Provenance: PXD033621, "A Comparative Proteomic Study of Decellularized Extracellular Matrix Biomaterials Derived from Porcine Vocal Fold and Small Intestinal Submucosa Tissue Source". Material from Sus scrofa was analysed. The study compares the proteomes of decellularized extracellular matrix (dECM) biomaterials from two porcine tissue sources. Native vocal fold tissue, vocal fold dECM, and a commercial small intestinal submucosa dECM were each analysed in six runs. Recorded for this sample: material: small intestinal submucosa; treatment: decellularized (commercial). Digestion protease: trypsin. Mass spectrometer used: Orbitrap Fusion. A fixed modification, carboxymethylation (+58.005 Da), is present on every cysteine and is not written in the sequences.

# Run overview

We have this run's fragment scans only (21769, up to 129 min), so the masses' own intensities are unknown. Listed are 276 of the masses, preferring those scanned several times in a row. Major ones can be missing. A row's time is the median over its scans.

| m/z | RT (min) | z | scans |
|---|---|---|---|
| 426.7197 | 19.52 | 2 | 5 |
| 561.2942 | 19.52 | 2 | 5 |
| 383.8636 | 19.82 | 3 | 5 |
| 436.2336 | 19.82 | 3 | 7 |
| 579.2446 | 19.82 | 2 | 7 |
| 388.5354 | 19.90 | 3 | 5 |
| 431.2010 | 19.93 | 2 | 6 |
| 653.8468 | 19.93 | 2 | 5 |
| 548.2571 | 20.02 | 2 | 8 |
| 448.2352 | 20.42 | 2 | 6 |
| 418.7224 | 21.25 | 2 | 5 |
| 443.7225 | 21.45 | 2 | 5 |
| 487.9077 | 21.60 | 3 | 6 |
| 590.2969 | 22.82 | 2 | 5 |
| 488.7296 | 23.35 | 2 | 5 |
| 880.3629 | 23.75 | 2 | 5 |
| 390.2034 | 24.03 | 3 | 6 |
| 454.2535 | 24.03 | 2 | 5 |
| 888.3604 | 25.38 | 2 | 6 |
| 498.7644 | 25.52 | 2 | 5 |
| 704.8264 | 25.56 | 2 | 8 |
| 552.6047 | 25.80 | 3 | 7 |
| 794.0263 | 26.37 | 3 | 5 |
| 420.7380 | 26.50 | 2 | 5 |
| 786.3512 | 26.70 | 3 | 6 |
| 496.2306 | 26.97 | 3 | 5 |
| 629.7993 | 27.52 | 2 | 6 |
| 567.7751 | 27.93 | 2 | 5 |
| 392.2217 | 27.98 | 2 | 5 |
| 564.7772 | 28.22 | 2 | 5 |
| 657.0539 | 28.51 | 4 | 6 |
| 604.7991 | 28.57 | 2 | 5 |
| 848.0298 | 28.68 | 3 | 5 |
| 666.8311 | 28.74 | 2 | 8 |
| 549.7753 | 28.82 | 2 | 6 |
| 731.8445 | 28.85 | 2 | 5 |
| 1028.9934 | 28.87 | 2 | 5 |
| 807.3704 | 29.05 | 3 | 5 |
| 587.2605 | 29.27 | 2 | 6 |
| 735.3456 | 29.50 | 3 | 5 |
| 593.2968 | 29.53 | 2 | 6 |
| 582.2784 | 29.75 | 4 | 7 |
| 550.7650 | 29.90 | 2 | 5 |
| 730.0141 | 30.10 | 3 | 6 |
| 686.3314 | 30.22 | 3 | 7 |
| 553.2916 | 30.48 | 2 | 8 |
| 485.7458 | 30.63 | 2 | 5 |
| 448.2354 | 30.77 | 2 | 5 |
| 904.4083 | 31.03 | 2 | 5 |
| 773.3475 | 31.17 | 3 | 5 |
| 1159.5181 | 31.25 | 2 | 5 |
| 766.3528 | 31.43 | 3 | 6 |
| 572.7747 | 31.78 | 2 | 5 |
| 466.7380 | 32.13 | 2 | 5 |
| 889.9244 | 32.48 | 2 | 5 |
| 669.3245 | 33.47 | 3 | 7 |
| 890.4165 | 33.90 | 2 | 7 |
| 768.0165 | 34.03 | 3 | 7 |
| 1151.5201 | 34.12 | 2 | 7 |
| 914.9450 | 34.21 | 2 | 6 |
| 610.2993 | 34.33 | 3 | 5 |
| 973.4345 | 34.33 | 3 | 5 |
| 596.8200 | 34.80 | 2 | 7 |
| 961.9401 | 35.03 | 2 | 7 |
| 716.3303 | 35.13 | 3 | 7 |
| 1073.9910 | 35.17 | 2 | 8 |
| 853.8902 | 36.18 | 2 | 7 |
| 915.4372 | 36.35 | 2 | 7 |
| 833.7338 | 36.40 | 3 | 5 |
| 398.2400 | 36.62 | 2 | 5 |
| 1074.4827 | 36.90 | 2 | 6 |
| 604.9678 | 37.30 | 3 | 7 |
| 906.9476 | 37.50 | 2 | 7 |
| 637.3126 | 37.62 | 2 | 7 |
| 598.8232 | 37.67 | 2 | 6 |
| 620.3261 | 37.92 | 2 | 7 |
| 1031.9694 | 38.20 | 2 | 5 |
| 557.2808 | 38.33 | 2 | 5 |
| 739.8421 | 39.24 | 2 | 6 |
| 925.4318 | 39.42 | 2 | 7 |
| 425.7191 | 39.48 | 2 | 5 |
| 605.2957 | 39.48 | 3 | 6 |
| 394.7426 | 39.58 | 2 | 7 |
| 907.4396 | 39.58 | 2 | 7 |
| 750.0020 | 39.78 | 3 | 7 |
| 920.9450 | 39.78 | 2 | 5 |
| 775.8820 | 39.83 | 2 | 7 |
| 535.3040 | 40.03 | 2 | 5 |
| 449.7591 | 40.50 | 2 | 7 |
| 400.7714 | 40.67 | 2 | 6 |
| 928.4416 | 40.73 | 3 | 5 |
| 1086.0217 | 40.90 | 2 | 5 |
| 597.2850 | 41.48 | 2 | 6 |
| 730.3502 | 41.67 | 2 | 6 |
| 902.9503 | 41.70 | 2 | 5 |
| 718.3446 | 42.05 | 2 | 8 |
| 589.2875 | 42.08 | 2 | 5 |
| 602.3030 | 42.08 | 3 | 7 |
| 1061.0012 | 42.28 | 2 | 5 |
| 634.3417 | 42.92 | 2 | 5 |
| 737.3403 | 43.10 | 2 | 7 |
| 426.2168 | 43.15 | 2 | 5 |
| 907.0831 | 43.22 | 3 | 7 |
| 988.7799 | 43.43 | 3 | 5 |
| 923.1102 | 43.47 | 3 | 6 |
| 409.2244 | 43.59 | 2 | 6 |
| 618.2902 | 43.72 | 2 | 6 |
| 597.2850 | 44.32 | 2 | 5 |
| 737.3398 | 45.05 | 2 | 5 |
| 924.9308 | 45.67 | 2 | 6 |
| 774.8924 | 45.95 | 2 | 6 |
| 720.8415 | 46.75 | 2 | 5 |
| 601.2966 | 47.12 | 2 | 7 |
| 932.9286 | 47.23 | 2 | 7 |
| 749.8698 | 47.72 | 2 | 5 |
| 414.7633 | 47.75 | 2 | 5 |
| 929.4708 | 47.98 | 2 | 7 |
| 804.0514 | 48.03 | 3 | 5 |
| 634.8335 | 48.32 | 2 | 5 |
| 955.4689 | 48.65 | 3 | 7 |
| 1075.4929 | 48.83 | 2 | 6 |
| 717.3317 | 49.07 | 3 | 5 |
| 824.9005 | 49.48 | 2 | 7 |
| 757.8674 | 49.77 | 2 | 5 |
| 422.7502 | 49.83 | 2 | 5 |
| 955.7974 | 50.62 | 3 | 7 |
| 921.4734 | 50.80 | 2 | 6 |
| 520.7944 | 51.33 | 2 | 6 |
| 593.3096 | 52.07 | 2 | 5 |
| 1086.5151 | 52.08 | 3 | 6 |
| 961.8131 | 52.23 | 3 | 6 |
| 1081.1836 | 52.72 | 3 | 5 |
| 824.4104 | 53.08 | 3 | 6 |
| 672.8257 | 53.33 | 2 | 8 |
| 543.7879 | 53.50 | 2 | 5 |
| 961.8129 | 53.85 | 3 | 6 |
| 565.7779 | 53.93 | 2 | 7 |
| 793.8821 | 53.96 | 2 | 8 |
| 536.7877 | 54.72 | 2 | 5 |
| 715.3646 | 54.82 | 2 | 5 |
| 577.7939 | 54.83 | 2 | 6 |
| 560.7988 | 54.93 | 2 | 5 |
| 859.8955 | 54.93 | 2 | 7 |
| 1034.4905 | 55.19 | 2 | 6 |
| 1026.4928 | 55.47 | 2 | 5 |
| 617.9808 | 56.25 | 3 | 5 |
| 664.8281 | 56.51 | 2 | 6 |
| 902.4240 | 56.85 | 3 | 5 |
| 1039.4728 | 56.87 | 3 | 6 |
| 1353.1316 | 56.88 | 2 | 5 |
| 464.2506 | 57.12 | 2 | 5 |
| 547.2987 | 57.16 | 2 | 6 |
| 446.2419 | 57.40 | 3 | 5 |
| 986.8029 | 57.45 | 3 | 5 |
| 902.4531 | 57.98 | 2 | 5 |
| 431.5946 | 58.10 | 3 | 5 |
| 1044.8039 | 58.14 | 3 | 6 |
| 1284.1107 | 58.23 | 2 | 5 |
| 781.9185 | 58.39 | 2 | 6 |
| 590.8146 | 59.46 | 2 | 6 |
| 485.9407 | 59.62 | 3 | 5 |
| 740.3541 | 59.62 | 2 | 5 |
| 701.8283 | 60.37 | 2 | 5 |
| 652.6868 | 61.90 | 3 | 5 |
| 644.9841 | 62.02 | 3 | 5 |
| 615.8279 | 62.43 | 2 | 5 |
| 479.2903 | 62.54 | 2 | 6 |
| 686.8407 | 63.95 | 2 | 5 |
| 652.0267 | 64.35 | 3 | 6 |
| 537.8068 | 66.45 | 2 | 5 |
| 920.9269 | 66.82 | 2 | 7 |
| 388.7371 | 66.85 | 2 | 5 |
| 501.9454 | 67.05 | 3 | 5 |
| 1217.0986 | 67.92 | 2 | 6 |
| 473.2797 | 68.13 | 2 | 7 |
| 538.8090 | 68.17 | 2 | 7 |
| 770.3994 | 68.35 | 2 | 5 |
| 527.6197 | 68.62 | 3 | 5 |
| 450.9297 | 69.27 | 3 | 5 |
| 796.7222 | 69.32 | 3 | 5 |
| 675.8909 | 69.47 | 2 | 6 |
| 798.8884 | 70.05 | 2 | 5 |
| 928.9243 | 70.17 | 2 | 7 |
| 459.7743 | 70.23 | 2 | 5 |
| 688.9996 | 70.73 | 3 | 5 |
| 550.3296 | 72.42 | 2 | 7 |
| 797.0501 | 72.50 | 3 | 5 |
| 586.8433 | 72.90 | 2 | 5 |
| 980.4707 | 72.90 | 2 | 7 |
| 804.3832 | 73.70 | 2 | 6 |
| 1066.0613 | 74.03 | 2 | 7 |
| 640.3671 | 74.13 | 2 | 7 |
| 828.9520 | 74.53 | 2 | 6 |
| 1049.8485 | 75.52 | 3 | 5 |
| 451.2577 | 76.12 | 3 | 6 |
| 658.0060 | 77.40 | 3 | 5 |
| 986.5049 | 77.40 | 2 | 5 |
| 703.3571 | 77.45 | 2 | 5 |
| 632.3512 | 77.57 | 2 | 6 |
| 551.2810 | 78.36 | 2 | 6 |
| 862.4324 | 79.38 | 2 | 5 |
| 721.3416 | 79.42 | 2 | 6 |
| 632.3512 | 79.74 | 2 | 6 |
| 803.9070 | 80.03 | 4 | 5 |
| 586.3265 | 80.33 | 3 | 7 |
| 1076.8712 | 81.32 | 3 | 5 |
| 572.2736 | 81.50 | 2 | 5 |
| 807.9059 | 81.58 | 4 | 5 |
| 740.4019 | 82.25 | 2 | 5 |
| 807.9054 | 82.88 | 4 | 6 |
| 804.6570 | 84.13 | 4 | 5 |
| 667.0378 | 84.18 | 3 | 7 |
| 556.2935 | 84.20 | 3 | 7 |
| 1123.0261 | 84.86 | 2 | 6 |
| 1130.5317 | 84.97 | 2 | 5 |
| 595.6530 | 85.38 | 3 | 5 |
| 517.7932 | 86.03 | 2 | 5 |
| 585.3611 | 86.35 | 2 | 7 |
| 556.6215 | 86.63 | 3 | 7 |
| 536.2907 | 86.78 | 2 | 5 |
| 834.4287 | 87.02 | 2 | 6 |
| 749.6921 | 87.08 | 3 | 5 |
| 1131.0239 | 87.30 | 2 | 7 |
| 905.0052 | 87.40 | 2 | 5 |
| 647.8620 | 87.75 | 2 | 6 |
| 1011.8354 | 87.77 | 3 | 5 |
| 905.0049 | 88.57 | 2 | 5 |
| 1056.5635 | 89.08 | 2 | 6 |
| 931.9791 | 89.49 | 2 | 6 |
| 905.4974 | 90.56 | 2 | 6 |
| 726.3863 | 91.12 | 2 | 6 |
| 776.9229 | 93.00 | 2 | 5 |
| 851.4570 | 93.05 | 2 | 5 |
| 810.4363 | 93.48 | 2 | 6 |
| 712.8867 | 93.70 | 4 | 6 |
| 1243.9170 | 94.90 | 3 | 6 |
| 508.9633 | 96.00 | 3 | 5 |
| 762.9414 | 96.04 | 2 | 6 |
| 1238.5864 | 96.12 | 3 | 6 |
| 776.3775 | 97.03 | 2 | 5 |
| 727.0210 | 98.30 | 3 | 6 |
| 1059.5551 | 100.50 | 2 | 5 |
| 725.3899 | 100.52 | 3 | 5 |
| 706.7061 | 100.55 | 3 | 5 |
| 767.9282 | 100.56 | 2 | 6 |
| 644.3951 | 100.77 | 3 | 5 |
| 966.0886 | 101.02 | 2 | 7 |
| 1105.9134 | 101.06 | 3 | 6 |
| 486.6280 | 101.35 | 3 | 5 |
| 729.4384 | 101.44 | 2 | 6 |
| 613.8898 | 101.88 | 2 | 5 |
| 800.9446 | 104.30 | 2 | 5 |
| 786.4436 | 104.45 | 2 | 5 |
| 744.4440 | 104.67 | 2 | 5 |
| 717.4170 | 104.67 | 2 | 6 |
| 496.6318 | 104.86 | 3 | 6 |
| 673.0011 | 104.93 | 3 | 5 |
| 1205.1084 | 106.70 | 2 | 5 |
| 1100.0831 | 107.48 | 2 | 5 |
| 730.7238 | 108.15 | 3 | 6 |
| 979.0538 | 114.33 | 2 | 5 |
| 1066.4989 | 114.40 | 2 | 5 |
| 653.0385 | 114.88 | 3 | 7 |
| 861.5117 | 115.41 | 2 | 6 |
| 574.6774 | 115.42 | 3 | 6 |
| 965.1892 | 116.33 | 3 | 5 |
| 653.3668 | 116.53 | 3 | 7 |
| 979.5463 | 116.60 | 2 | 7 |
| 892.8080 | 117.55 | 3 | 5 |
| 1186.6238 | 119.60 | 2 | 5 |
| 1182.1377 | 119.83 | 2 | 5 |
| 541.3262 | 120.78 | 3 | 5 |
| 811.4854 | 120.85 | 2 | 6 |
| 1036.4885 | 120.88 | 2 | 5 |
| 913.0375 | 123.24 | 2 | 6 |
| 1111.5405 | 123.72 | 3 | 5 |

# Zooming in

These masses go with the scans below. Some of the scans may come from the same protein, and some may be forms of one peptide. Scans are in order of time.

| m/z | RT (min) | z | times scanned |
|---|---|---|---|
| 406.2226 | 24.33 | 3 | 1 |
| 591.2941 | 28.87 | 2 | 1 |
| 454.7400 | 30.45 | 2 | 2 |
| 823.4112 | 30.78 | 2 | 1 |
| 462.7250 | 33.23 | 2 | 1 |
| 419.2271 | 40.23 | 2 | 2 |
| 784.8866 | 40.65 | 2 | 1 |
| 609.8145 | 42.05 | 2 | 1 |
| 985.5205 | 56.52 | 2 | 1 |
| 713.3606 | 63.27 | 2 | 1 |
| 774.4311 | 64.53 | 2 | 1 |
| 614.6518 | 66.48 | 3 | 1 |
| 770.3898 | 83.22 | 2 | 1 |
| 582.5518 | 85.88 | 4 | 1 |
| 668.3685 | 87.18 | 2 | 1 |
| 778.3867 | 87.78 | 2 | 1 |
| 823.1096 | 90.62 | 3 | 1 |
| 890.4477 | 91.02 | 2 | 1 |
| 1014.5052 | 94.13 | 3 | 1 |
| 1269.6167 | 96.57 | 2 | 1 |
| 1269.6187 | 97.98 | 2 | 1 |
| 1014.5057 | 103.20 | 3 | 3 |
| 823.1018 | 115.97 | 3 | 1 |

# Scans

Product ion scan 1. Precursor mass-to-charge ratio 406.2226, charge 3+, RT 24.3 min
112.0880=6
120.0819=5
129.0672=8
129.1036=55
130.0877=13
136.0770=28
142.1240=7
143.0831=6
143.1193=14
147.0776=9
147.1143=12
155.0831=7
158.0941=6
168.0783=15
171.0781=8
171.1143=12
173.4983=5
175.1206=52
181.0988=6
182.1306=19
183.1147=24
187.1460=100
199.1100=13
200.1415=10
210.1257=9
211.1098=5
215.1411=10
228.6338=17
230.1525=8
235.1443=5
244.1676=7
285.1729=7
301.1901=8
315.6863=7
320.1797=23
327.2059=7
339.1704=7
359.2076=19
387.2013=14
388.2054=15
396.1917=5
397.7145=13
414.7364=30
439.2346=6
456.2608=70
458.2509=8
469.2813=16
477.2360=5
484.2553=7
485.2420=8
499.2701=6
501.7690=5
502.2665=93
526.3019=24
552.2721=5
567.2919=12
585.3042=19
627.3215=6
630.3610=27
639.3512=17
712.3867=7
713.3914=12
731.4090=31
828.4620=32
Peak annotations:
175.1206  y1 +R
502.2665  y4 +PTE
630.3610  y5 +K
315.6863  y5^2
731.4090  y6 +T
828.4620  y7 +P
414.7364  y7^2
458.2509  y8^2 +S
501.7690  y9^2 +S
215.1411  b2 +TL
158.0941  y1-NH3
387.2013  y3-H2O
484.2553  y4-H2O
485.2420  y4-NH3
187.1460  a2
171.1143  int PT-CO
181.0988  int PT-H2O
199.1100  int PT
230.1525  int TK
327.2059  int PTK
112.0880  immonium R-NH3
Sequences that fit:
  TLSSPTKPTER, 0.99
From: Proteasome subunit beta (PSMB10, A0A4X1UHX3)

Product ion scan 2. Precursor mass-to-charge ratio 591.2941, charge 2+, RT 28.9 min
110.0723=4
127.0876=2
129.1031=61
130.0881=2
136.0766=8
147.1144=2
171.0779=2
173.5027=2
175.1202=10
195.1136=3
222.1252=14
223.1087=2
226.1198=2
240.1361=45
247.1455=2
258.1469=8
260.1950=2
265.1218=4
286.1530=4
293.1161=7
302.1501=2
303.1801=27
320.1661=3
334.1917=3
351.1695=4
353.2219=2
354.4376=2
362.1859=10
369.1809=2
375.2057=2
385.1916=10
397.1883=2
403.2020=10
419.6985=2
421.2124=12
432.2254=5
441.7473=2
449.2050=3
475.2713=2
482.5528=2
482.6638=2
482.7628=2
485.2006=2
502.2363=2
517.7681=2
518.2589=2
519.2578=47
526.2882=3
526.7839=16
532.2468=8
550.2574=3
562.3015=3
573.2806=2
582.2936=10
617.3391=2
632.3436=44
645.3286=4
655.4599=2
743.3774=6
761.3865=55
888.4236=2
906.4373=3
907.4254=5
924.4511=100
Peak annotations:
175.1202  y1 +R
303.1801  y2 +Q
432.2254  y3 +E
519.2578  y4 +S
632.3436  y5 +I
761.3865  y6 +E
924.4511  y7 +Y
526.7839  y8^2 +K
258.1469  b2 +EK
421.2124  b3 +Y
550.2574  b4 +E
286.1530  y2-NH3
502.2363  y4-NH3
743.3774  y6-H2O
906.4373  y7-H2O
907.4254  y7-NH3
517.7681  y8-H2O^2
518.2589  y8-NH3^2
240.1361  b2-H2O
403.2020  b3-H2O
532.2468  b4-H2O
645.3286  b5-H2O
582.2936  p-H2O^2
265.1218  int YE-CO
293.1161  int YE
136.0766  immonium Y
Sequences that fit:
  EKYEISEQR, 0.99
From: Large ribosomal subunit protein eL6 (RPL6, Q2YGT9)

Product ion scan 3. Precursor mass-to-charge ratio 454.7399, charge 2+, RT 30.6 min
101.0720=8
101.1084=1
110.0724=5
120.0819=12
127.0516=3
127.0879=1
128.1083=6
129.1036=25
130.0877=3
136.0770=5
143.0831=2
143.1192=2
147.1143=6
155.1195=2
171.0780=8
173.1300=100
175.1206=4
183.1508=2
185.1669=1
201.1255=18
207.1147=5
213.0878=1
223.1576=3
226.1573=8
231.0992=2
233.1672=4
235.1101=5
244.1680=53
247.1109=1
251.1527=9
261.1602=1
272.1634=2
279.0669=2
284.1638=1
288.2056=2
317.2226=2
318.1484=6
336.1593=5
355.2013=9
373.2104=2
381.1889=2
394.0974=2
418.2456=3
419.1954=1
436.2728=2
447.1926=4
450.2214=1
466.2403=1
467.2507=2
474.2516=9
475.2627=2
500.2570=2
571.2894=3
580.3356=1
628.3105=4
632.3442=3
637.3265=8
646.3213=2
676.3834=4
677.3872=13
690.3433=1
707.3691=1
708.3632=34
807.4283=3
Peak annotations:
147.1143  y1 +K
244.1680  y2 +P
373.2104  y3 +E
637.3265  y5 +YT
708.3632  y6 +A
807.4283  y7 +V
201.1255  b2 +TV
272.1634  b3 +A
129.1036  y1-H2O
130.0877  y1-NH3
226.1573  y2-H2O
355.2013  y3-H2O
173.1300  a2
207.1147  int AY-CO
213.0878  int TE-H2O
231.0992  int TE
235.1101  int AY
318.1484  int AYT-H2O
336.1593  int AYT
101.1084  immonium K
136.0770  immonium Y
Sequences that fit:
  TVAYTEPK, 0.99
From: Protein disulfide-isomerase (grp-58, E1CAJ5)

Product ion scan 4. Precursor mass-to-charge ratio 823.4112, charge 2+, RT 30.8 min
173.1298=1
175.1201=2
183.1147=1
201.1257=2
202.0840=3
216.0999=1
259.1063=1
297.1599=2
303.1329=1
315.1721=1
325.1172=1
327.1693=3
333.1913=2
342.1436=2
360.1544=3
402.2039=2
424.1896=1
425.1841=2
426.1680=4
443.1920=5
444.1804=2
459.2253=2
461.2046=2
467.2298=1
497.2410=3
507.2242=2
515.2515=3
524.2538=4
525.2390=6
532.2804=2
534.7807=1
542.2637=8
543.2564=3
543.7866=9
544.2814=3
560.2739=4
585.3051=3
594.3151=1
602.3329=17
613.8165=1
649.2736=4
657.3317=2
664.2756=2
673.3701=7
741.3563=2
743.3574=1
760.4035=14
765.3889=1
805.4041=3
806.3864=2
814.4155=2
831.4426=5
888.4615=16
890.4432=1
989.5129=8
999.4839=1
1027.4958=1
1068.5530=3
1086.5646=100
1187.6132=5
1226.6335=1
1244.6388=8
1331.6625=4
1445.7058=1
Peak annotations:
175.1201  y1 +R
333.1913  y3 +SA
602.3329  y6 +PAT
673.3701  y7 +A
760.4035  y8 +S
831.4426  y9 +A
888.4615  y10 +G
989.5129  y11 +T
1086.5646  y12 +P
543.7866  y12^2
1187.6132  y13 +T
594.3151  y13^2
1244.6388  y14 +G
1331.6625  y15 +S
1445.7058  y16 +N
201.1257  b2 +VT
315.1721  b3 +N
402.2039  b4 +S
459.2253  b5 +G
560.2739  b6 +T
657.3317  b7 +P
585.3051  y6-NH3
1068.5530  y12-H2O
534.7807  y12-H2O^2
1226.6335  y14-H2O
613.8165  y14-H2O^2
183.1147  b2-H2O
297.1599  b3-H2O
542.2637  b6-H2O
741.3563  b8-NH3
173.1298  a2
532.2804  a6
814.4155  p-H2O^2
202.0840  int NS
216.0999  int TN
259.1063  int NSG
303.1329  int TNS
327.1693  int PTGA
360.1544  int TNSG
Sequences that fit:
  VTNSGTPTGASAPATSAR, 0.99
From: PDZ and LIM domain 5 (PDLIM5, A0A8D1KNL1)

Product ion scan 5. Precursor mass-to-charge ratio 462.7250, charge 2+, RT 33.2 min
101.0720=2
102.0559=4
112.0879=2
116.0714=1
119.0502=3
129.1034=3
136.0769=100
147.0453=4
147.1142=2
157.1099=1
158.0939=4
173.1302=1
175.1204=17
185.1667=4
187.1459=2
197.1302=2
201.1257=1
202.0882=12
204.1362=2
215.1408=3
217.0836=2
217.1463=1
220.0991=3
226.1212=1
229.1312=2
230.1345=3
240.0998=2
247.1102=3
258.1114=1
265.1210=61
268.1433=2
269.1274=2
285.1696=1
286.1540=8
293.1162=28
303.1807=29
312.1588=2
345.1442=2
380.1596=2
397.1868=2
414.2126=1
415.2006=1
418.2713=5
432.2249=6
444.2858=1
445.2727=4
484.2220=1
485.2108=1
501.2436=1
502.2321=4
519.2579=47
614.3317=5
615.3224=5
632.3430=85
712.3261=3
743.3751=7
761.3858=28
Relative to scan 2, the neutral mass is about 257.14 Da lighter. Recurring here: scan 2's y1, y2, y3, y4, y5 and y6. Shifted by that mass: that scan's b4 to 293.1162 (b2 here).
Peak annotations:
175.1204  y1 +R
303.1807  y2 +Q
432.2249  y3 +E
519.2579  y4 +S
632.3430  y5 +I
761.3858  y6 +E
293.1162  b2 +YE
157.1099  y1-H2O
158.0939  y1-NH3
285.1696  y2-H2O
286.1540  y2-NH3
414.2126  y3-H2O
415.2006  y3-NH3
501.2436  y4-H2O
502.2321  y4-NH3
614.3317  y5-H2O
615.3224  y5-NH3
743.3751  y6-H2O
265.1210  a2
173.1302  int IS-CO
201.1257  int IS
217.0836  int SE
240.0998  int EQ-H2O
258.1114  int EQ
345.1442  int SEQ
101.0720  immonium Q
102.0559  immonium E
112.0879  immonium R-NH3
136.0769  immonium Y
Sequences that fit:
  YEISEQR, 0.99
From: Large ribosomal subunit protein eL6 (RPL6, Q2YGT9)

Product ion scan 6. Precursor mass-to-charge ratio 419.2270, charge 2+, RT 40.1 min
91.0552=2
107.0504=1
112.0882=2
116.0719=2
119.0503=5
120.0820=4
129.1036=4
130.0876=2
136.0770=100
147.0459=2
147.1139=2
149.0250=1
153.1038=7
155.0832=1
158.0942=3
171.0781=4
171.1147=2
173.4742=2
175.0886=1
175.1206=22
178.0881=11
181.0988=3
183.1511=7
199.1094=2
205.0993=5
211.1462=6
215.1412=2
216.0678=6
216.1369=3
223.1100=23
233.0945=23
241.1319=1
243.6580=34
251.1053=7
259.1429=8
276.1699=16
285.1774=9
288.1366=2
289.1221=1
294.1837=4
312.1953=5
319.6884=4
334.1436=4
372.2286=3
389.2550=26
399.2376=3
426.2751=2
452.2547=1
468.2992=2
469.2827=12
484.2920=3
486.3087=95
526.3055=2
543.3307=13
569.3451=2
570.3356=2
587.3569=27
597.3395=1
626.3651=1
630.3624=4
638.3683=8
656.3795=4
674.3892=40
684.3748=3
Peak annotations:
175.1206  y1 +R
276.1699  y2 +T
389.2550  y3 +L
486.3087  y4 +P
243.6580  y4^2
587.3569  y5 +T
294.1837  y5^2
674.3892  y6 +S
251.1053  b2 +YS
158.0942  y1-NH3
259.1429  y2-NH3
372.2286  y3-NH3
468.2992  y4-H2O
469.2827  y4-NH3
569.3451  y5-H2O
570.3356  y5-NH3
285.1774  y5-H2O^2
656.3795  y6-H2O
233.0945  b2-H2O
334.1436  b3-H2O
223.1100  a2
171.1147  int TP-CO
181.0988  int TP-H2O
183.1511  int PL-CO
199.1094  int TP
211.1462  int PL
215.1412  int LT
312.1953  int TPL
112.0882  immonium R-NH3
136.0770  immonium Y
Sequences that fit:
  YSTPLTR, 0.99
From: Amine oxidase (A0A480YBM4)

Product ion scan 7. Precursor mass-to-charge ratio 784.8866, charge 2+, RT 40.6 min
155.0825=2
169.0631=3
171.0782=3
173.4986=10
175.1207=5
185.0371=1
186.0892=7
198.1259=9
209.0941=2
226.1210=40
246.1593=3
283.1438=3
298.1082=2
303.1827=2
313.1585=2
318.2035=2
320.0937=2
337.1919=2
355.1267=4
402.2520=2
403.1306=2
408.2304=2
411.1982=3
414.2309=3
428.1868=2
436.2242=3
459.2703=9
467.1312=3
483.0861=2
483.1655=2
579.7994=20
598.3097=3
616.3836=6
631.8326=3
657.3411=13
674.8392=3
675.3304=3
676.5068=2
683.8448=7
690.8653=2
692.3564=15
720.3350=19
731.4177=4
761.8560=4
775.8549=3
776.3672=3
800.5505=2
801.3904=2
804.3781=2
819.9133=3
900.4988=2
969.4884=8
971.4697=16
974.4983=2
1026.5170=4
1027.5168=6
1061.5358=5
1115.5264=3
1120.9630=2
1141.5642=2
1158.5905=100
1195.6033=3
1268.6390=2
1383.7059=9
Peak annotations:
175.1207  y1 +R
303.1827  y2 +Q
402.2520  y3 +V
616.3836  y5 +TL
731.4177  y6 +D
974.4983  y8 +NE
1061.5358  y9 +S
1158.5905  y10 +P
579.7994  y10^2
1383.7059  y12 +PQ
692.3564  y12^2
186.0892  b2 +GQ
283.1438  b3 +P
411.1982  b4 +Q
1141.5642  y10-NH3
1268.6390  y11-H2O
683.8448  y12-NH3^2
169.0631  b2-NH3
198.1259  int QP-CO
226.1210  int QP
428.1868  int PSNE
Sequences that fit:
  GQPQPSNEDTLVQR, 0.99
From: PDZ and LIM domain 5 (PDLIM5, A0A8D1KNL1)

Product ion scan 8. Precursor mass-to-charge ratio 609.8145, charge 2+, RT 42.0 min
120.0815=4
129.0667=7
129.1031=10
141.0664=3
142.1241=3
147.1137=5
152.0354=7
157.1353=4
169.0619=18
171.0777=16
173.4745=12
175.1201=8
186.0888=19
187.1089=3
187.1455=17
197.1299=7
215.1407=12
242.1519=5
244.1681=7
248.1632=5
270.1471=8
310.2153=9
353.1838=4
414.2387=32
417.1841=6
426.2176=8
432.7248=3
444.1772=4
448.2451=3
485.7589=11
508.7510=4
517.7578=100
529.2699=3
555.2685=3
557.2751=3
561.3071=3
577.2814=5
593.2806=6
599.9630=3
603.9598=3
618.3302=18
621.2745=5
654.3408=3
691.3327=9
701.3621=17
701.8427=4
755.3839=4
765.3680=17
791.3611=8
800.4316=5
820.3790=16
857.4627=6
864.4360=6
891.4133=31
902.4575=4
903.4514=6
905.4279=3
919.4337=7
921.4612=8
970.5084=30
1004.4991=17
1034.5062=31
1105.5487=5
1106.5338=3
Peak annotations:
147.1137  y1 +K
248.1632  y2 +T
448.2451  y4 +AE
691.3327  y6 +NE
820.3790  y7 +E
891.4133  y8 +A
1004.4991  y9 +L
1105.5487  y10 +T
215.1407  b2 +LT
129.1031  y1-H2O
197.1299  b2-H2O
310.2153  b3-H2O
187.1455  a2
444.1772  int AENE
Sequences that fit:
  LTLAENEAETK, 0.99
From: Bifunctional glutamate/proline--tRNA ligase (EPRS1, A0A8D1MZQ5)

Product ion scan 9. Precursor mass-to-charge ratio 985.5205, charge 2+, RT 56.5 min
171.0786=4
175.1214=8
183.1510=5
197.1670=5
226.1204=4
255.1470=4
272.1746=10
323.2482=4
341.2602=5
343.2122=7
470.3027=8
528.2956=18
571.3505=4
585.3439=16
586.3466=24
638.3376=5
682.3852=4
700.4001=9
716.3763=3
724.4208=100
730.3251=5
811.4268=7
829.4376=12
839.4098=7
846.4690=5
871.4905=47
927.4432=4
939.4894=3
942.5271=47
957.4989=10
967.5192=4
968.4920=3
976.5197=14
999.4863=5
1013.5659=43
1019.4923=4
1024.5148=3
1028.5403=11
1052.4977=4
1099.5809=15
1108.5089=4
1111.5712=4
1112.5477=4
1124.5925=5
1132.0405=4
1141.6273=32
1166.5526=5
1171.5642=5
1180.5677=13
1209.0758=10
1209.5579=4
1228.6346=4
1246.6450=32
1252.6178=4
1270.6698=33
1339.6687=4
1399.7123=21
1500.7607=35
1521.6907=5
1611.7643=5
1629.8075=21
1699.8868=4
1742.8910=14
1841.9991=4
Peak annotations:
175.1214  y1 +R
272.1746  y2 +P
343.2122  y3 +A
528.2956  y6 +GGA
724.4208  y8 +PV
871.4905  y9 +F
942.5271  y10 +A
1013.5659  y11 +A
1141.6273  y12 +Q
1270.6698  y13 +E
1399.7123  y14 +E
1500.7607  y15 +T
1629.8075  y16 +E
1742.8910  y17 +L
341.2602  b3 +KVL
470.3027  b4 +E
571.3505  b5 +T
700.4001  b6 +E
829.4376  b7 +E
957.4989  b8 +Q
1028.5403  b9 +A
1099.5809  b10 +A
1246.6450  b11 +F
255.1470  y2-NH3
1124.5925  y12-NH3
323.2482  b3-H2O
682.3852  b6-H2O
811.4268  b7-H2O
939.4894  b8-H2O
1228.6346  b11-H2O
976.5197  p-H2O^2
Sequences that fit:
  KVLETEEQAAFPVGGAAPR, 0.99
From: Amine oxidase (A0A480YBM4)

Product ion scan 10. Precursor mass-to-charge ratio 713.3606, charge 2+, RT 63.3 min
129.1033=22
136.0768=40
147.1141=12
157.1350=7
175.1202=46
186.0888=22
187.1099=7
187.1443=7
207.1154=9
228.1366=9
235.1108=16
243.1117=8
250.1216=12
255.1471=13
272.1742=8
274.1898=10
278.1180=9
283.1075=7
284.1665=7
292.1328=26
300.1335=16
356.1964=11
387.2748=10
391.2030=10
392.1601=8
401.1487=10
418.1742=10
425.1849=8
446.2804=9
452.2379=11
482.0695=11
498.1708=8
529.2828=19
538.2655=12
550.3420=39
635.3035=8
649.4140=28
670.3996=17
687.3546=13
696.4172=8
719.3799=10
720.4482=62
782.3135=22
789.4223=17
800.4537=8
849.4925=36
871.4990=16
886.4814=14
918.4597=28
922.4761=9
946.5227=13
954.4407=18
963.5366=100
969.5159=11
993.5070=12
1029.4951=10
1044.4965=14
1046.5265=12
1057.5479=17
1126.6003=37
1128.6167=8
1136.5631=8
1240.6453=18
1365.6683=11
Peak annotations:
175.1202  y1 +R
274.1898  y2 +V
387.2748  y3 +L
550.3420  y4 +Y
649.4140  y5 +V
720.4482  y6 +A
849.4925  y7 +E
963.5366  y8 +N
1126.6003  y9 +Y
1240.6453  y10 +N
186.0888  b2 +AN
300.1335  b3 +N
283.1075  b3-NH3
250.1216  int NY-CO
278.1180  int NY
392.1601  int NNY
136.0768  immonium Y
Sequences that fit:
  ANNYNEAVYLVR, 0.99
From: Nuclear cap-binding protein subunit 1 (NCBP1, A0A4X1UCA5)

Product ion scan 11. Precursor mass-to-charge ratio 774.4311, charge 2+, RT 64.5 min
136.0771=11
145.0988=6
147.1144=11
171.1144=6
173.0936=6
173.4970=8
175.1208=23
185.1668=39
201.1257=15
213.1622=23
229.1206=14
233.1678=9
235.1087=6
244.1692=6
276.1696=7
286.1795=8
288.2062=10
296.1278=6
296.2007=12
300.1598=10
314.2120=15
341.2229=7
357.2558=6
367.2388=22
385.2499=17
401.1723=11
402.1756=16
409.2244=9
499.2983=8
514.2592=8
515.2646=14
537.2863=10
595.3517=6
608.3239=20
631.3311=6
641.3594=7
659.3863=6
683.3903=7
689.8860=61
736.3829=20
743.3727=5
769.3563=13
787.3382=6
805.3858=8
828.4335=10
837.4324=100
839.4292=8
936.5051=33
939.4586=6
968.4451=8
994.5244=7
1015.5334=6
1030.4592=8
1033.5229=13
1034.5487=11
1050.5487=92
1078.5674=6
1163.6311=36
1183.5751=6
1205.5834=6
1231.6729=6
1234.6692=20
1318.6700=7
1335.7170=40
Peak annotations:
175.1208  y1 +R
409.2244  y3 +YA
537.2863  y4 +Q
608.3239  y5 +A
736.3829  y6 +Q
837.4324  y7 +T
936.5051  y8 +V
1050.5487  y9 +N
1163.6311  y10 +L
1234.6692  y11 +A
1335.7170  y12 +T
213.1622  b2 +VI
314.2120  b3 +T
385.2499  b4 +A
1033.5229  y9-NH3
296.2007  b3-H2O
367.2388  b4-H2O
595.3517  b6-NH3
185.1668  a2
357.2558  a4
145.0988  int TA-CO
173.0936  int TA
201.1257  int VT
235.1087  int YA
286.1795  int ITA
136.0771  immonium Y
Sequences that fit:
  VITALNVTQAQYAR, 0.99
From: Unconventional myosin-Ia (MYO1A, A0A8D0UCE5)

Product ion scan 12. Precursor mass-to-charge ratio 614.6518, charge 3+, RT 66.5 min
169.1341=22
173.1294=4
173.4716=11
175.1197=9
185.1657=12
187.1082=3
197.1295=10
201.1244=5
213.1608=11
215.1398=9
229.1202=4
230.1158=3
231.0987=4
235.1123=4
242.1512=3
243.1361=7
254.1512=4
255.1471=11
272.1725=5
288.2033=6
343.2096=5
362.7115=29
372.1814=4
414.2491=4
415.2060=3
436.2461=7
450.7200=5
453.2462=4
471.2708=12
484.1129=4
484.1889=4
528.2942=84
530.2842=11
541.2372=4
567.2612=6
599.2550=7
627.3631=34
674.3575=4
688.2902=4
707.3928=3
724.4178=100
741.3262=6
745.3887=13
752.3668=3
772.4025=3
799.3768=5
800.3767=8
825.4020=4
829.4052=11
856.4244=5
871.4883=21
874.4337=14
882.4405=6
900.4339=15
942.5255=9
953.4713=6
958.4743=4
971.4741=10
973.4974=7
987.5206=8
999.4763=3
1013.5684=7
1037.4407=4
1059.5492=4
Compared with scan 9, this peptide measures about 128.09 Da lighter. The peaks in common include scan 9's y1, y2, y3, y6, y8, y9, y10 and y11. Shifted by that mass: that scan's b3 to 213.1608 (b2 here), b8 to 829.4052 (b7 here), b9 to 900.4339 (b8 here), b10 to 971.4741 (b9 here).
Peak annotations:
175.1197  y1 +R
272.1725  y2 +P
343.2096  y3 +A
414.2491  y4 +A
471.2708  y5 +G
528.2942  y6 +G
627.3631  y7 +V
724.4178  y8 +P
362.7115  y8^2
871.4883  y9 +F
436.2461  y9^2
942.5255  y10 +A
1013.5684  y11 +A
213.1608  b2 +VL
829.4052  b7
900.4339  b8 +A
971.4741  b9 +A
255.1471  y2-NH3
707.3928  y8-NH3
882.4405  b8-H2O
953.4713  b9-H2O
185.1657  a2
169.1341  int PV-CO
197.1295  int PV
215.1398  int LE-CO
231.0987  int ET
243.1361  int LE
254.1512  int PVG
453.2462  int PVGGAA
Sequences that fit:
  VLETEEQAAFPVGGAAPR, 0.99
From: Amine oxidase (A0A480YBM4)

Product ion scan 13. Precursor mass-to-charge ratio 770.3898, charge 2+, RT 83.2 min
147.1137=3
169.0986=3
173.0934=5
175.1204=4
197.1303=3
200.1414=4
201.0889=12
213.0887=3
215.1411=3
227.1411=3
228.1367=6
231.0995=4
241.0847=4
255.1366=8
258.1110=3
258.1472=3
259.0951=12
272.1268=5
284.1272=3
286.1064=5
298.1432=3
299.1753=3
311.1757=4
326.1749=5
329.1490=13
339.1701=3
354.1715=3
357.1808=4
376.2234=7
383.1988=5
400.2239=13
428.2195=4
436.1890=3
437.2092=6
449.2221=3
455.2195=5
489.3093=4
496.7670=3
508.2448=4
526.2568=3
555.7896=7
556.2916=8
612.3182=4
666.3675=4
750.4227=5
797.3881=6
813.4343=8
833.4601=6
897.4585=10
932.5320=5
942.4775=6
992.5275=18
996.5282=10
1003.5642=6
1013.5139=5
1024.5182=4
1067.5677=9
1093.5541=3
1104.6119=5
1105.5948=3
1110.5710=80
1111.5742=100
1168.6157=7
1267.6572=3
Peak annotations:
147.1137  y1 +K
376.2234  y3 +TQ
489.3093  y4 +L
750.4227  y6 +NF
897.4585  y7 +M(+15.99)
996.5282  y8 +V
1067.5677  y9 +A
1168.6157  y10 +T
259.0951  b2 +EE
258.1472  y2-NH3
833.4601  y7-CH4SO
932.5320  y8-CH4SO
1003.5642  y9-CH4SO
1104.6119  y10-CH4SO
241.0847  b2-H2O
354.1715  b3-H2O
455.2195  b4-H2O
526.2568  b5-H2O
231.0995  a2
Sequences that fit:
  EELTAVM(+15.99)NFLTQK, 0.99
From: Amine oxidase (A0A480YBM4)

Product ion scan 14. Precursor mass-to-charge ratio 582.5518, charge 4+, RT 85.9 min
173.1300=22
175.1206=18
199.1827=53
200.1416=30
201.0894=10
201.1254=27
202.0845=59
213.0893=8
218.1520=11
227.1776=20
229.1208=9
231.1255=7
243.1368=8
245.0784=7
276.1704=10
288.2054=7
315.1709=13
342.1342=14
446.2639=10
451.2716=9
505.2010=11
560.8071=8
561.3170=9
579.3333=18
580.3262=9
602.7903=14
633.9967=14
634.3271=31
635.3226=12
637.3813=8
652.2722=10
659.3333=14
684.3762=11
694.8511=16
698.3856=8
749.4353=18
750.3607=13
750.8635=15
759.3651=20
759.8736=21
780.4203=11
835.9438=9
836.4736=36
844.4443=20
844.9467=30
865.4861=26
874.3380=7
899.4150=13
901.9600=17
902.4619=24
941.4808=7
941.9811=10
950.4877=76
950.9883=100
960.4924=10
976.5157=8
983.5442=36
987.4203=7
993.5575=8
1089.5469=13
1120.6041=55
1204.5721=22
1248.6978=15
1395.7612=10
Peak annotations:
175.1206  y1 +R
288.2054  y2 +L
451.2716  y3 +Y
579.3333  y4 +Q
749.4353  y6 +GL
836.4736  y7 +S
983.5442  y8 +F
1120.6041  y9 +H
560.8071  y9^2
1248.6978  y10 +K
1395.7612  y11 +F
698.3856  y11^2
844.4443  y13^2 +EY
901.9600  y14^2 +D
950.4877  y15^2 +P
633.9967  y15^3
201.1254  b2 +IS
315.1709  b3 +N
835.9438  y13-NH3^2
941.4808  y15-H2O^2
941.9811  y15-NH3^2
173.1300  a2
342.1342  int PDE
505.2010  int PDEY
652.2722  int PDEYF
844.9467  y13^2+i
902.4619  y14^2+i
950.9883  y15^2+i
Sequences that fit:
  ISNIPDEYFKHFSGLQYLR, 0.99
From: Lumican (LUM, A0A8D1H059)

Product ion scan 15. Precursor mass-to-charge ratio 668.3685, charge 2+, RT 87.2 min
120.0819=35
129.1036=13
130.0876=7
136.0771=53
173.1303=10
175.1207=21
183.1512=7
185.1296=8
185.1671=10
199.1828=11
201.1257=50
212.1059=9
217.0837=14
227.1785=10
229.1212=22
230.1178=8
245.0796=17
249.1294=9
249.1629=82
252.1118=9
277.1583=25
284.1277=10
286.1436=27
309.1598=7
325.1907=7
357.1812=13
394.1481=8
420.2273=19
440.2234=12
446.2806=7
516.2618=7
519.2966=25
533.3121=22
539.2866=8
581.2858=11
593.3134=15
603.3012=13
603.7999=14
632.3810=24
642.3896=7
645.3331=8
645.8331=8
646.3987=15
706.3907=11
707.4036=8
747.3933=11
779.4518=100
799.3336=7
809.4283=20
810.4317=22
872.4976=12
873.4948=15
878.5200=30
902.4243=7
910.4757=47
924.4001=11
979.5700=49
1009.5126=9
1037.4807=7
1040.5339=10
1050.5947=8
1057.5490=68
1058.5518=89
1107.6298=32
Peak annotations:
175.1207  y1 +R
420.2273  y4 +STG
519.2966  y5 +V
632.3810  y6 +I
779.4518  y7 +F
878.5200  y8 +V
979.5700  y9 +T
1107.6298  y11 +GA
229.1212  b2 +DL
286.1436  b3 +G
357.1812  b4 +A
440.2234  b5-H2O
539.2866  b6-H2O
201.1257  a2
212.1059  int GAT-H2O
230.1178  int GAT
120.0819  immonium F
Sequences that fit:
  DLGATVFIVSTGR, 0.99
From: von Willebrand factor A domain-containing protein 1 (VWA1, A0A8D0T9R7)

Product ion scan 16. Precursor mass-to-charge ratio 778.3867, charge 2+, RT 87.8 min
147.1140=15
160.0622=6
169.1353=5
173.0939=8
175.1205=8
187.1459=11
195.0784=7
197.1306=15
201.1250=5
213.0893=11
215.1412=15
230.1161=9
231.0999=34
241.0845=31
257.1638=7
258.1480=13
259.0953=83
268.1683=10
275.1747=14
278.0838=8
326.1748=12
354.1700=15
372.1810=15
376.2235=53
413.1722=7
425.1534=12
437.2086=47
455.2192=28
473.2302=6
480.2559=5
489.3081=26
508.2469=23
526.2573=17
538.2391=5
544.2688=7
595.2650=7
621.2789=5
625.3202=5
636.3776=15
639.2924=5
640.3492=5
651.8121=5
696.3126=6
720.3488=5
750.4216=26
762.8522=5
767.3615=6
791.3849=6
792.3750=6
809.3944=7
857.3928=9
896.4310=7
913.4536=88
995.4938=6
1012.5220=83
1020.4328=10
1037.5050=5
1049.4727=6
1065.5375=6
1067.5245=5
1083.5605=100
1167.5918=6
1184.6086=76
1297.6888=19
Relative to scan 13, the neutral mass is about 15.99 Da heavier. The peaks in common include scan 13's b2, y1, y3, y4 and y6. Shifted by that mass: that scan's y7 to 913.4536, y8 to 1012.5220, y9 to 1083.5605, y10 to 1184.6086.
Peak annotations:
147.1140  y1 +K
275.1747  y2 +Q
376.2235  y3 +T
489.3081  y4 +L
636.3776  y5 +F
750.4216  y6 +N
913.4536  y7 +M(+31.99)
1012.5220  y8 +V
1083.5605  y9 +A
1184.6086  y10 +T
1297.6888  y11 +L
259.0953  b2 +EE
372.1810  b3 +L
473.2302  b4 +T
544.2688  b5 +A
257.1638  y2-H2O
258.1480  y2-NH3
896.4310  y7-NH3
995.4938  y8-NH3
1167.5918  y10-NH3
640.3492  y11-H2O^2
241.0845  b2-H2O
354.1700  b3-H2O
455.2192  b4-H2O
526.2573  b5-H2O
625.3202  b6-H2O
1049.4727  b9-H2O
231.0999  a2
173.0939  int TA
187.1459  int LT-CO
197.1306  int LT-H2O
215.1412  int LT
230.1161  int TQ
278.0838  int M(+31.99)N
425.1534  int M(+31.99)NF
538.2391  int M(+31.99)NFL
Sequences that fit:
  EELTAVM(+31.99)NFLTQK, 0.90
From: Amine oxidase (A0A480YBM4)

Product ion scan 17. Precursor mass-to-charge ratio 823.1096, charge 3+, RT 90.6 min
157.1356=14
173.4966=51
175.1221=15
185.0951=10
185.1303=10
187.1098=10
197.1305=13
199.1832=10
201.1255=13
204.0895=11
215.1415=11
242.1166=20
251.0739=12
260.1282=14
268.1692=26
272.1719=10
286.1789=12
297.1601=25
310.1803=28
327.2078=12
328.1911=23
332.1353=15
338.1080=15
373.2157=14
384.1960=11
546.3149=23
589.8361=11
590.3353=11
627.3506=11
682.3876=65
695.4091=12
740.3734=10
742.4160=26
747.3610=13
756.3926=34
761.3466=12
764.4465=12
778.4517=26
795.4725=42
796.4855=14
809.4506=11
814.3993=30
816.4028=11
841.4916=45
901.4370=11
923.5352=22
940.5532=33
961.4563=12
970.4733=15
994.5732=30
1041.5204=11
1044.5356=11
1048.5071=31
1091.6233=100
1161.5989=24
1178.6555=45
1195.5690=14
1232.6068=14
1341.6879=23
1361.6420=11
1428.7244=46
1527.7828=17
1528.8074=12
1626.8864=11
Peak annotations:
310.1803  y2 +YK
682.3876  y6
795.4725  y7 +L
923.5352  y8 +Q
994.5732  y9 +A
1091.6233  y10 +P
546.3149  y10^2
1178.6555  y11 +S
589.8361  y11^2
1341.6879  y12 +M(+31.99)
1428.7244  y13 +S
1527.7828  y14 +V
1626.8864  y15 +V
215.1415  b2 +IT
286.1789  b3 +A
742.4160  b8
841.4916  b9 +V
940.5532  b10 +V
778.4517  y7-NH3
197.1305  b2-H2O
268.1692  b3-H2O
157.1356  int AL-CO
185.0951  int SP
185.1303  int AL
187.1098  int VS
242.1166  int GTT-H2O
251.0739  int SM(+31.99)
260.1282  int GTT
297.1601  int PAQ
327.2078  int AGVV
338.1080  int SM(+31.99)S
373.2157  int LGTT
590.3353  y11^2+i
Sequences that fit:
  ITALQSAGVVVSM(+31.99)SPAQLGTTIYK, 0.90
From: Succinate--CoA ligase [ADP/GDP-forming] subunit alpha, mitochondrial (SUCLG1, O19069)

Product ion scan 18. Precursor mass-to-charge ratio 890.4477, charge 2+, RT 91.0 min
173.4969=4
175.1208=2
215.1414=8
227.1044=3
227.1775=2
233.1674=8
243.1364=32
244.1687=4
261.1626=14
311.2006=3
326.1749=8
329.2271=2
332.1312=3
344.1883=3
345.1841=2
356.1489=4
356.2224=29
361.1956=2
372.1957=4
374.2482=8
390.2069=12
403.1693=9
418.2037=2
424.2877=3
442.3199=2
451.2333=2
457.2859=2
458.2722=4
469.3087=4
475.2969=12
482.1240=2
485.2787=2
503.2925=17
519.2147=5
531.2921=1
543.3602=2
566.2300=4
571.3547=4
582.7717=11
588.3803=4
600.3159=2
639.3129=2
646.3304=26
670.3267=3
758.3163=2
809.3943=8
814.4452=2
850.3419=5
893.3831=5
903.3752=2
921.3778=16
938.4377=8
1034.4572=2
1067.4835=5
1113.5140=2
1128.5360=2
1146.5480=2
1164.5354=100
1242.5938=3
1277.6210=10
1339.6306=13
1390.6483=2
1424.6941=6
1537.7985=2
Peak annotations:
244.1687  y2 +PK
646.3304  y6
809.3943  y7 +Y
938.4377  y8 +E
1067.4835  y9 +E
1164.5354  y10 +P
582.7717  y10^2
1277.6210  y11 +L
639.3129  y11^2
1424.6941  y12 +F
243.1364  b2 +LE
356.2224  b3 +L
503.2925  b4 +F
485.2787  b4-H2O
215.1414  a2
475.2969  a4
227.1044  int PE
233.1674  int LF-CO
261.1626  int LF
332.1312  int PM(+31.99)A
356.1489  int PEE
372.1957  int ELF-H2O
374.2482  int LFL
390.2069  int ELF
403.1693  int PM(+31.99)AA
519.2147  int PEEY
Sequences that fit:
  LELFLPEEYPM(+31.99)AAPK, 0.85
From: UBC core domain-containing protein (A0A8D0PWY2)

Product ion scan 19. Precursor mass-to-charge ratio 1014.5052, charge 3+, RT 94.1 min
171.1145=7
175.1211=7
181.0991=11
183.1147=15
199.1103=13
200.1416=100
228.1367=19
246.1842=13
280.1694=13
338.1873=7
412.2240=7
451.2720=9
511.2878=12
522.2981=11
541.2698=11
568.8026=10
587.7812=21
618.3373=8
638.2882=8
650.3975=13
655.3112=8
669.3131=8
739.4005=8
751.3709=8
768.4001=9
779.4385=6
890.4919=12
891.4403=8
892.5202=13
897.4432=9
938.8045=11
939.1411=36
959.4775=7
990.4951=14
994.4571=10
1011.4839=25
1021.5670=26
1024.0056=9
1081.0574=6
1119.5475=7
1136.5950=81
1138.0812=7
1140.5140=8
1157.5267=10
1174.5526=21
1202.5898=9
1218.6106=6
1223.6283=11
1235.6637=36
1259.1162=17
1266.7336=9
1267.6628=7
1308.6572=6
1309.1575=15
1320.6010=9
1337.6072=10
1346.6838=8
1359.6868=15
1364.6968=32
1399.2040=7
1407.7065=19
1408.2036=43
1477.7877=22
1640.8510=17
Peak annotations:
246.1842  y2 +VK
522.2981  y4 +FE
650.3975  y5 +K
779.4385  y6 +E
892.5202  y7 +L
1021.5670  y8 +E
511.2878  y8^2
1136.5950  y9 +N(+0.98)
568.8026  y9^2
1235.6637  y10 +V
618.3373  y10^2
1364.6968  y11 +E
1477.7877  y12 +L
739.4005  y12^2
1640.8510  y13 +Y
959.4775  y15^2 +NY
1024.0056  y16^2 +E
1259.1162  y20^2
1308.6572  y21^2 +V
1407.7065  y23^2 +PT
938.8045  y23^3
228.1367  b2 +NI
768.4001  b7
1346.6838  y11-H2O
1399.2040  y23-NH3^2
751.3709  b7-NH3
200.1416  a2
171.1145  int PT-CO
181.0991  int PT-H2O
199.1103  int PT
412.2240  int PTVN
541.2698  int PTVNE
655.3112  int PTVNEN
939.1411  y23^3+i
1309.1575  y21^2+i
1408.2036  y23^2+i
Sequences that fit:
  NIPTVNENLENYYLEVN(+0.98)ELEKFEVK, 0.99
From: Lumican (LUM, A0A8D1H059)

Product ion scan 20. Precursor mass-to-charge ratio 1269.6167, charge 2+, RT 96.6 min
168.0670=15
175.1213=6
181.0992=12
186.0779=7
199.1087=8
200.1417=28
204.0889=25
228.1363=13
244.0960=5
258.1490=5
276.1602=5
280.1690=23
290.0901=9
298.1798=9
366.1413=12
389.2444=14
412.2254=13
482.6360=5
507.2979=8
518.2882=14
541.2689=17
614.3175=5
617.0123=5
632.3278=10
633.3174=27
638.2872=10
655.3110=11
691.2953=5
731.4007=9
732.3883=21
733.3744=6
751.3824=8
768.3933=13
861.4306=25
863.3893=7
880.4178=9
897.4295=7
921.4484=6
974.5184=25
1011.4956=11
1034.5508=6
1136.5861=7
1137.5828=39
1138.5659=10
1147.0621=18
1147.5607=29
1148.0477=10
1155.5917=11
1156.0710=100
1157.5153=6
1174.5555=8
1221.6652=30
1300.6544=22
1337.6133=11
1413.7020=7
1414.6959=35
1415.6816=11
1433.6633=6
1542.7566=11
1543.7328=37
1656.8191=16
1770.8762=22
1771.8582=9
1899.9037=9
Compared with scan 19, the neutral mass is about 503.27 Da lighter. Recurring here: that scan's b2 and b7. Moved by the same mass: scan 19's y6 to 276.1602 (y2 here), y7 to 389.2444 (y3 here), y8 to 518.2882 (y4 here), y9 to 633.3174 (y5 here), y10 to 732.3883 (y6 here).
Peak annotations:
276.1602  y2 +EK
389.2444  y3 +L
518.2882  y4 +E
633.3174  y5 +N(+0.98)
732.3883  y6 +V
861.4306  y7 +E
974.5184  y8 +L
1137.5828  y9 +Y
1300.6544  y10 +Y
1414.6959  y11 +N
1543.7328  y12 +E
1656.8191  y13 +L
1770.8762  y14 +N
1899.9037  y15 +E
1156.0710  y19^2
228.1363  b2 +NI
768.3933  b7
258.1490  y2-H2O
1147.0621  y19-H2O^2
1147.5607  y19-NH3^2
507.2979  b5-H2O
751.3824  b7-NH3
200.1417  a2
181.0992  int PT-H2O
199.1087  int PT
244.0960  int NE
280.1690  int PTV-H2O
298.1798  int PTV
412.2254  int PTVN
541.2689  int PTVNE
655.3110  int PTVNEN
Sequences that fit:
  NIPTVNENLENYYLEVN(+0.98)ELEK, 0.98
From: Lumican (LUM, A0A8D1H059)

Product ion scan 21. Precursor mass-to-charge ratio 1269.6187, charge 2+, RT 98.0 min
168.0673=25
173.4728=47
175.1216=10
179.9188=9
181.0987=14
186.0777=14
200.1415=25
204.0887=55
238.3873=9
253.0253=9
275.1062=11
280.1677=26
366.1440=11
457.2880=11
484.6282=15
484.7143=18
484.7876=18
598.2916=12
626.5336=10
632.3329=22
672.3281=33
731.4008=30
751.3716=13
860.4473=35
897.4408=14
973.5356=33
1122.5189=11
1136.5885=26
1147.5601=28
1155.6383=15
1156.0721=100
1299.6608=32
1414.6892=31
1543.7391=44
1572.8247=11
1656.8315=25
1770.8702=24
The same precursor as scan 20. A modification may sit on another residue here, which would move the fragments between the two sites. Shared peaks include scan 20's y11, y12, y13, y14 and y19^2.
Peak annotations:
632.3329  y5
731.4008  y6 +V
860.4473  y7 +E
973.5356  y8 +L
1136.5885  y9 +Y
1299.6608  y10 +Y
1414.6892  y11 +N(+0.98)
1543.7391  y12 +E
1656.8315  y13 +L
1770.8702  y14 +N
1156.0721  y19^2
1147.5601  y19-NH3^2
751.3716  b7-NH3
200.1415  a2
Sequences that fit:
  NIPTVNENLEN(+0.98)YYLEVNELEK, 0.99
From: Lumican (LUM, A0A8D1H059)

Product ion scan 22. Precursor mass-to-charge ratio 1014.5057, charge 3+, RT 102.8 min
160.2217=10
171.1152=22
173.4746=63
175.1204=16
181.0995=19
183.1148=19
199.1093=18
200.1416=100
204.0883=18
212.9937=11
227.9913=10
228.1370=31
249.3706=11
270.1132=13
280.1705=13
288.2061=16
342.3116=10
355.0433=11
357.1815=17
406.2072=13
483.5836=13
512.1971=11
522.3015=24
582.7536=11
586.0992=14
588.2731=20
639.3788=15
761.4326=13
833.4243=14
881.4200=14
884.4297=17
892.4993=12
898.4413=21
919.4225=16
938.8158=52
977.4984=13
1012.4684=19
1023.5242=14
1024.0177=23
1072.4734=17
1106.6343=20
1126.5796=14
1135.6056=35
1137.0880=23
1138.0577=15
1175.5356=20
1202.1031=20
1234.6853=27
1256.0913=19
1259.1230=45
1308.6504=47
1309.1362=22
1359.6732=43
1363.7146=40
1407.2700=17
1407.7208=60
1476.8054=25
Peak annotations:
522.3015  y4
892.4993  y7 +LEK
1135.6056  y9 +NE
1234.6853  y10 +V
1363.7146  y11 +E
1476.8054  y12 +L
1023.5242  y16^2
1137.0880  y18^2 +NL
1259.1230  y20^2 +N(+0.98)E
1308.6504  y21^2 +V
1407.7208  y23^2 +PT
228.1370  b2 +NI
761.4326  y6-H2O
200.1416  a2
357.1815  int ENL
1024.0177  y16^2+i
Sequences that fit:
  NIPTVN(+0.98)ENLENYYLEVNELEKFEVK, 0.40
  NIPTVNENLEN(+0.98)YYLEVNELEKFEVK, 0.20
  NIPTVNEN(+0.98)LENYYLEVNELEKFEVK, 0.20
From: Lumican (LUM, A0A8D1H059)

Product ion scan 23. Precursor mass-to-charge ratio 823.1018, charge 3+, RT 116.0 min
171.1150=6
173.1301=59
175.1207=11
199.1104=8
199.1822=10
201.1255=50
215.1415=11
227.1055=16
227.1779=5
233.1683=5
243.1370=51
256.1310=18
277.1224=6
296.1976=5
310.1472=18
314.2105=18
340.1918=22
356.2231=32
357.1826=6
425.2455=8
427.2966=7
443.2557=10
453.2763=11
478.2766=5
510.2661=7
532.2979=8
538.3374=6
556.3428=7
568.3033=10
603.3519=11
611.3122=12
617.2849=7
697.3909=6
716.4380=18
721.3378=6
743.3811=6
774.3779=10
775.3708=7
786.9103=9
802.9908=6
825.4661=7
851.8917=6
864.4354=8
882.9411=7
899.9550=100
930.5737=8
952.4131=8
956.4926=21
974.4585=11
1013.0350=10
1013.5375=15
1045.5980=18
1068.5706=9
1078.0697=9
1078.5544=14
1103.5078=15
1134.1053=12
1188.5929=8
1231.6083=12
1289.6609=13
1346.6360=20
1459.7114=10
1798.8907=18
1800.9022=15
Peak annotations:
310.1472  y2 +M(+31.99)K
510.2661  y4 +SI
611.3122  y5 +T
774.3779  y6 +Y
974.4585  y8 +EA
1103.5078  y9 +E
1231.6083  y10 +K
1346.6360  y11 +D
1459.7114  y12 +I
786.9103  y13^2 +L
1798.8907  y15 +PE
899.9550  y15^2
956.4926  y16^2 +I
1013.0350  y17^2 +L
1134.1053  y19^2 +LE
201.1255  b2 +SL
314.2105  b3 +L
443.2557  b4 +E
556.3428  b5 +L
1068.5706  y18-H2O^2
296.1976  b3-H2O
425.2455  b4-H2O
538.3374  b5-H2O
173.1301  a2
199.1104  int PE-CO
199.1822  int LL-CO
215.1415  int LE-CO
227.1055  int PE
227.1779  int LL
243.1370  int LE
340.1918  int IPE
356.2231  int LLE
453.2763  int ELIP
568.3033  int PELID
1013.5375  y17^2+i
Sequences that fit:
  SLLELIPELIDKEEAYTSIM(+31.99)K, 0.90
From: Leucine-rich PPR motif-containing protein, mitochondrial (LRPPRC, A0A8D1Z031)

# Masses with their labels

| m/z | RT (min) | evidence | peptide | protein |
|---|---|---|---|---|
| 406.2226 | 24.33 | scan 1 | TLSSPTKPTER | PSMB10 |
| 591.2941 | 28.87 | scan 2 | EKYEISEQR | RPL6 |
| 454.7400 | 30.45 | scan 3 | TVAYTEPK | grp-58 |
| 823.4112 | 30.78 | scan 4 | VTNSGTPTGASAPATSAR | PDLIM5 |
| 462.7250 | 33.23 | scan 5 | YEISEQR | RPL6 |
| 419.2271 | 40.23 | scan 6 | YSTPLTR | Amine oxidase (A0A480YBM4) |
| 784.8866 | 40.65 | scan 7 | GQPQPSNEDTLVQR | PDLIM5 |
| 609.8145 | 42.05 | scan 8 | LTLAENEAETK | EPRS1 |
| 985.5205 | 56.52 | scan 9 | KVLETEEQAAFPVGGAAPR | Amine oxidase (A0A480YBM4) |
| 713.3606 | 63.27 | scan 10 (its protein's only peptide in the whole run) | ANNYNEAVYLVR | NCBP1 (rests on one peptide) |
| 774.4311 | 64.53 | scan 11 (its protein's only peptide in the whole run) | VITALNVTQAQYAR | MYO1A (rests on one peptide) |
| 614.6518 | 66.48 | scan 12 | VLETEEQAAFPVGGAAPR | Amine oxidase (A0A480YBM4) |
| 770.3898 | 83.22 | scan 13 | EELTAVM(+15.99)NFLTQK | Amine oxidase (A0A480YBM4) |
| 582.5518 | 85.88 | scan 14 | ISNIPDEYFKHFSGLQYLR | LUM |
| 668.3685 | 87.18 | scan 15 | DLGATVFIVSTGR | VWA1 |
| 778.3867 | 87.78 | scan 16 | EELTAVM(+31.99)NFLTQK | Amine oxidase (A0A480YBM4) |
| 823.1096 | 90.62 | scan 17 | ITALQSAGVVVSM(+31.99)SPAQLGTTIYK | SUCLG1 |
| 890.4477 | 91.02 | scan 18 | LELFLPEEYPM(+31.99)AAPK | UBC core domain-containing protein (A0A8D0PWY2) |
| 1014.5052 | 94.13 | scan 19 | NIPTVNENLENYYLEVN(+0.98)ELEKFEVK | LUM |
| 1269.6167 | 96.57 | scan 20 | NIPTVNENLENYYLEVN(+0.98)ELEK | LUM |
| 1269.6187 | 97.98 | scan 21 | NIPTVNENLEN(+0.98)YYLEVNELEK | LUM |
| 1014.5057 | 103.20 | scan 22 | NIPTVN(+0.98)ENLENYYLEVNELEKFEVK (site uncertain) | LUM |
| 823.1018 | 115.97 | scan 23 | SLLELIPELIDKEEAYTSIM(+31.99)K | LRPPRC |

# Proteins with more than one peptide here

- Scans 2 and 5: 2 peptides of Large ribosomal subunit protein eL6 (RPL6, Q2YGT9). These scans cover residues 234-242 of its 284 residues.
- Scans 4 and 7: 2 peptides of PDZ and LIM domain 5 (PDLIM5, A0A8D1KNL1). These scans cover residues 406-437 of its 626 residues.
- Scans 6, 9, 12, 13 and 16: 4 peptides of Amine oxidase (A0A480YBM4). These scans cover residues 118-130, 446-452 and 619-637 of its 815 residues.
- Scans 14, 19, 20, 21 and 22: 3 peptides of Lumican (LUM, A0A8D1H059). These scans cover residues 229-247 and 280-304 of its 350 residues.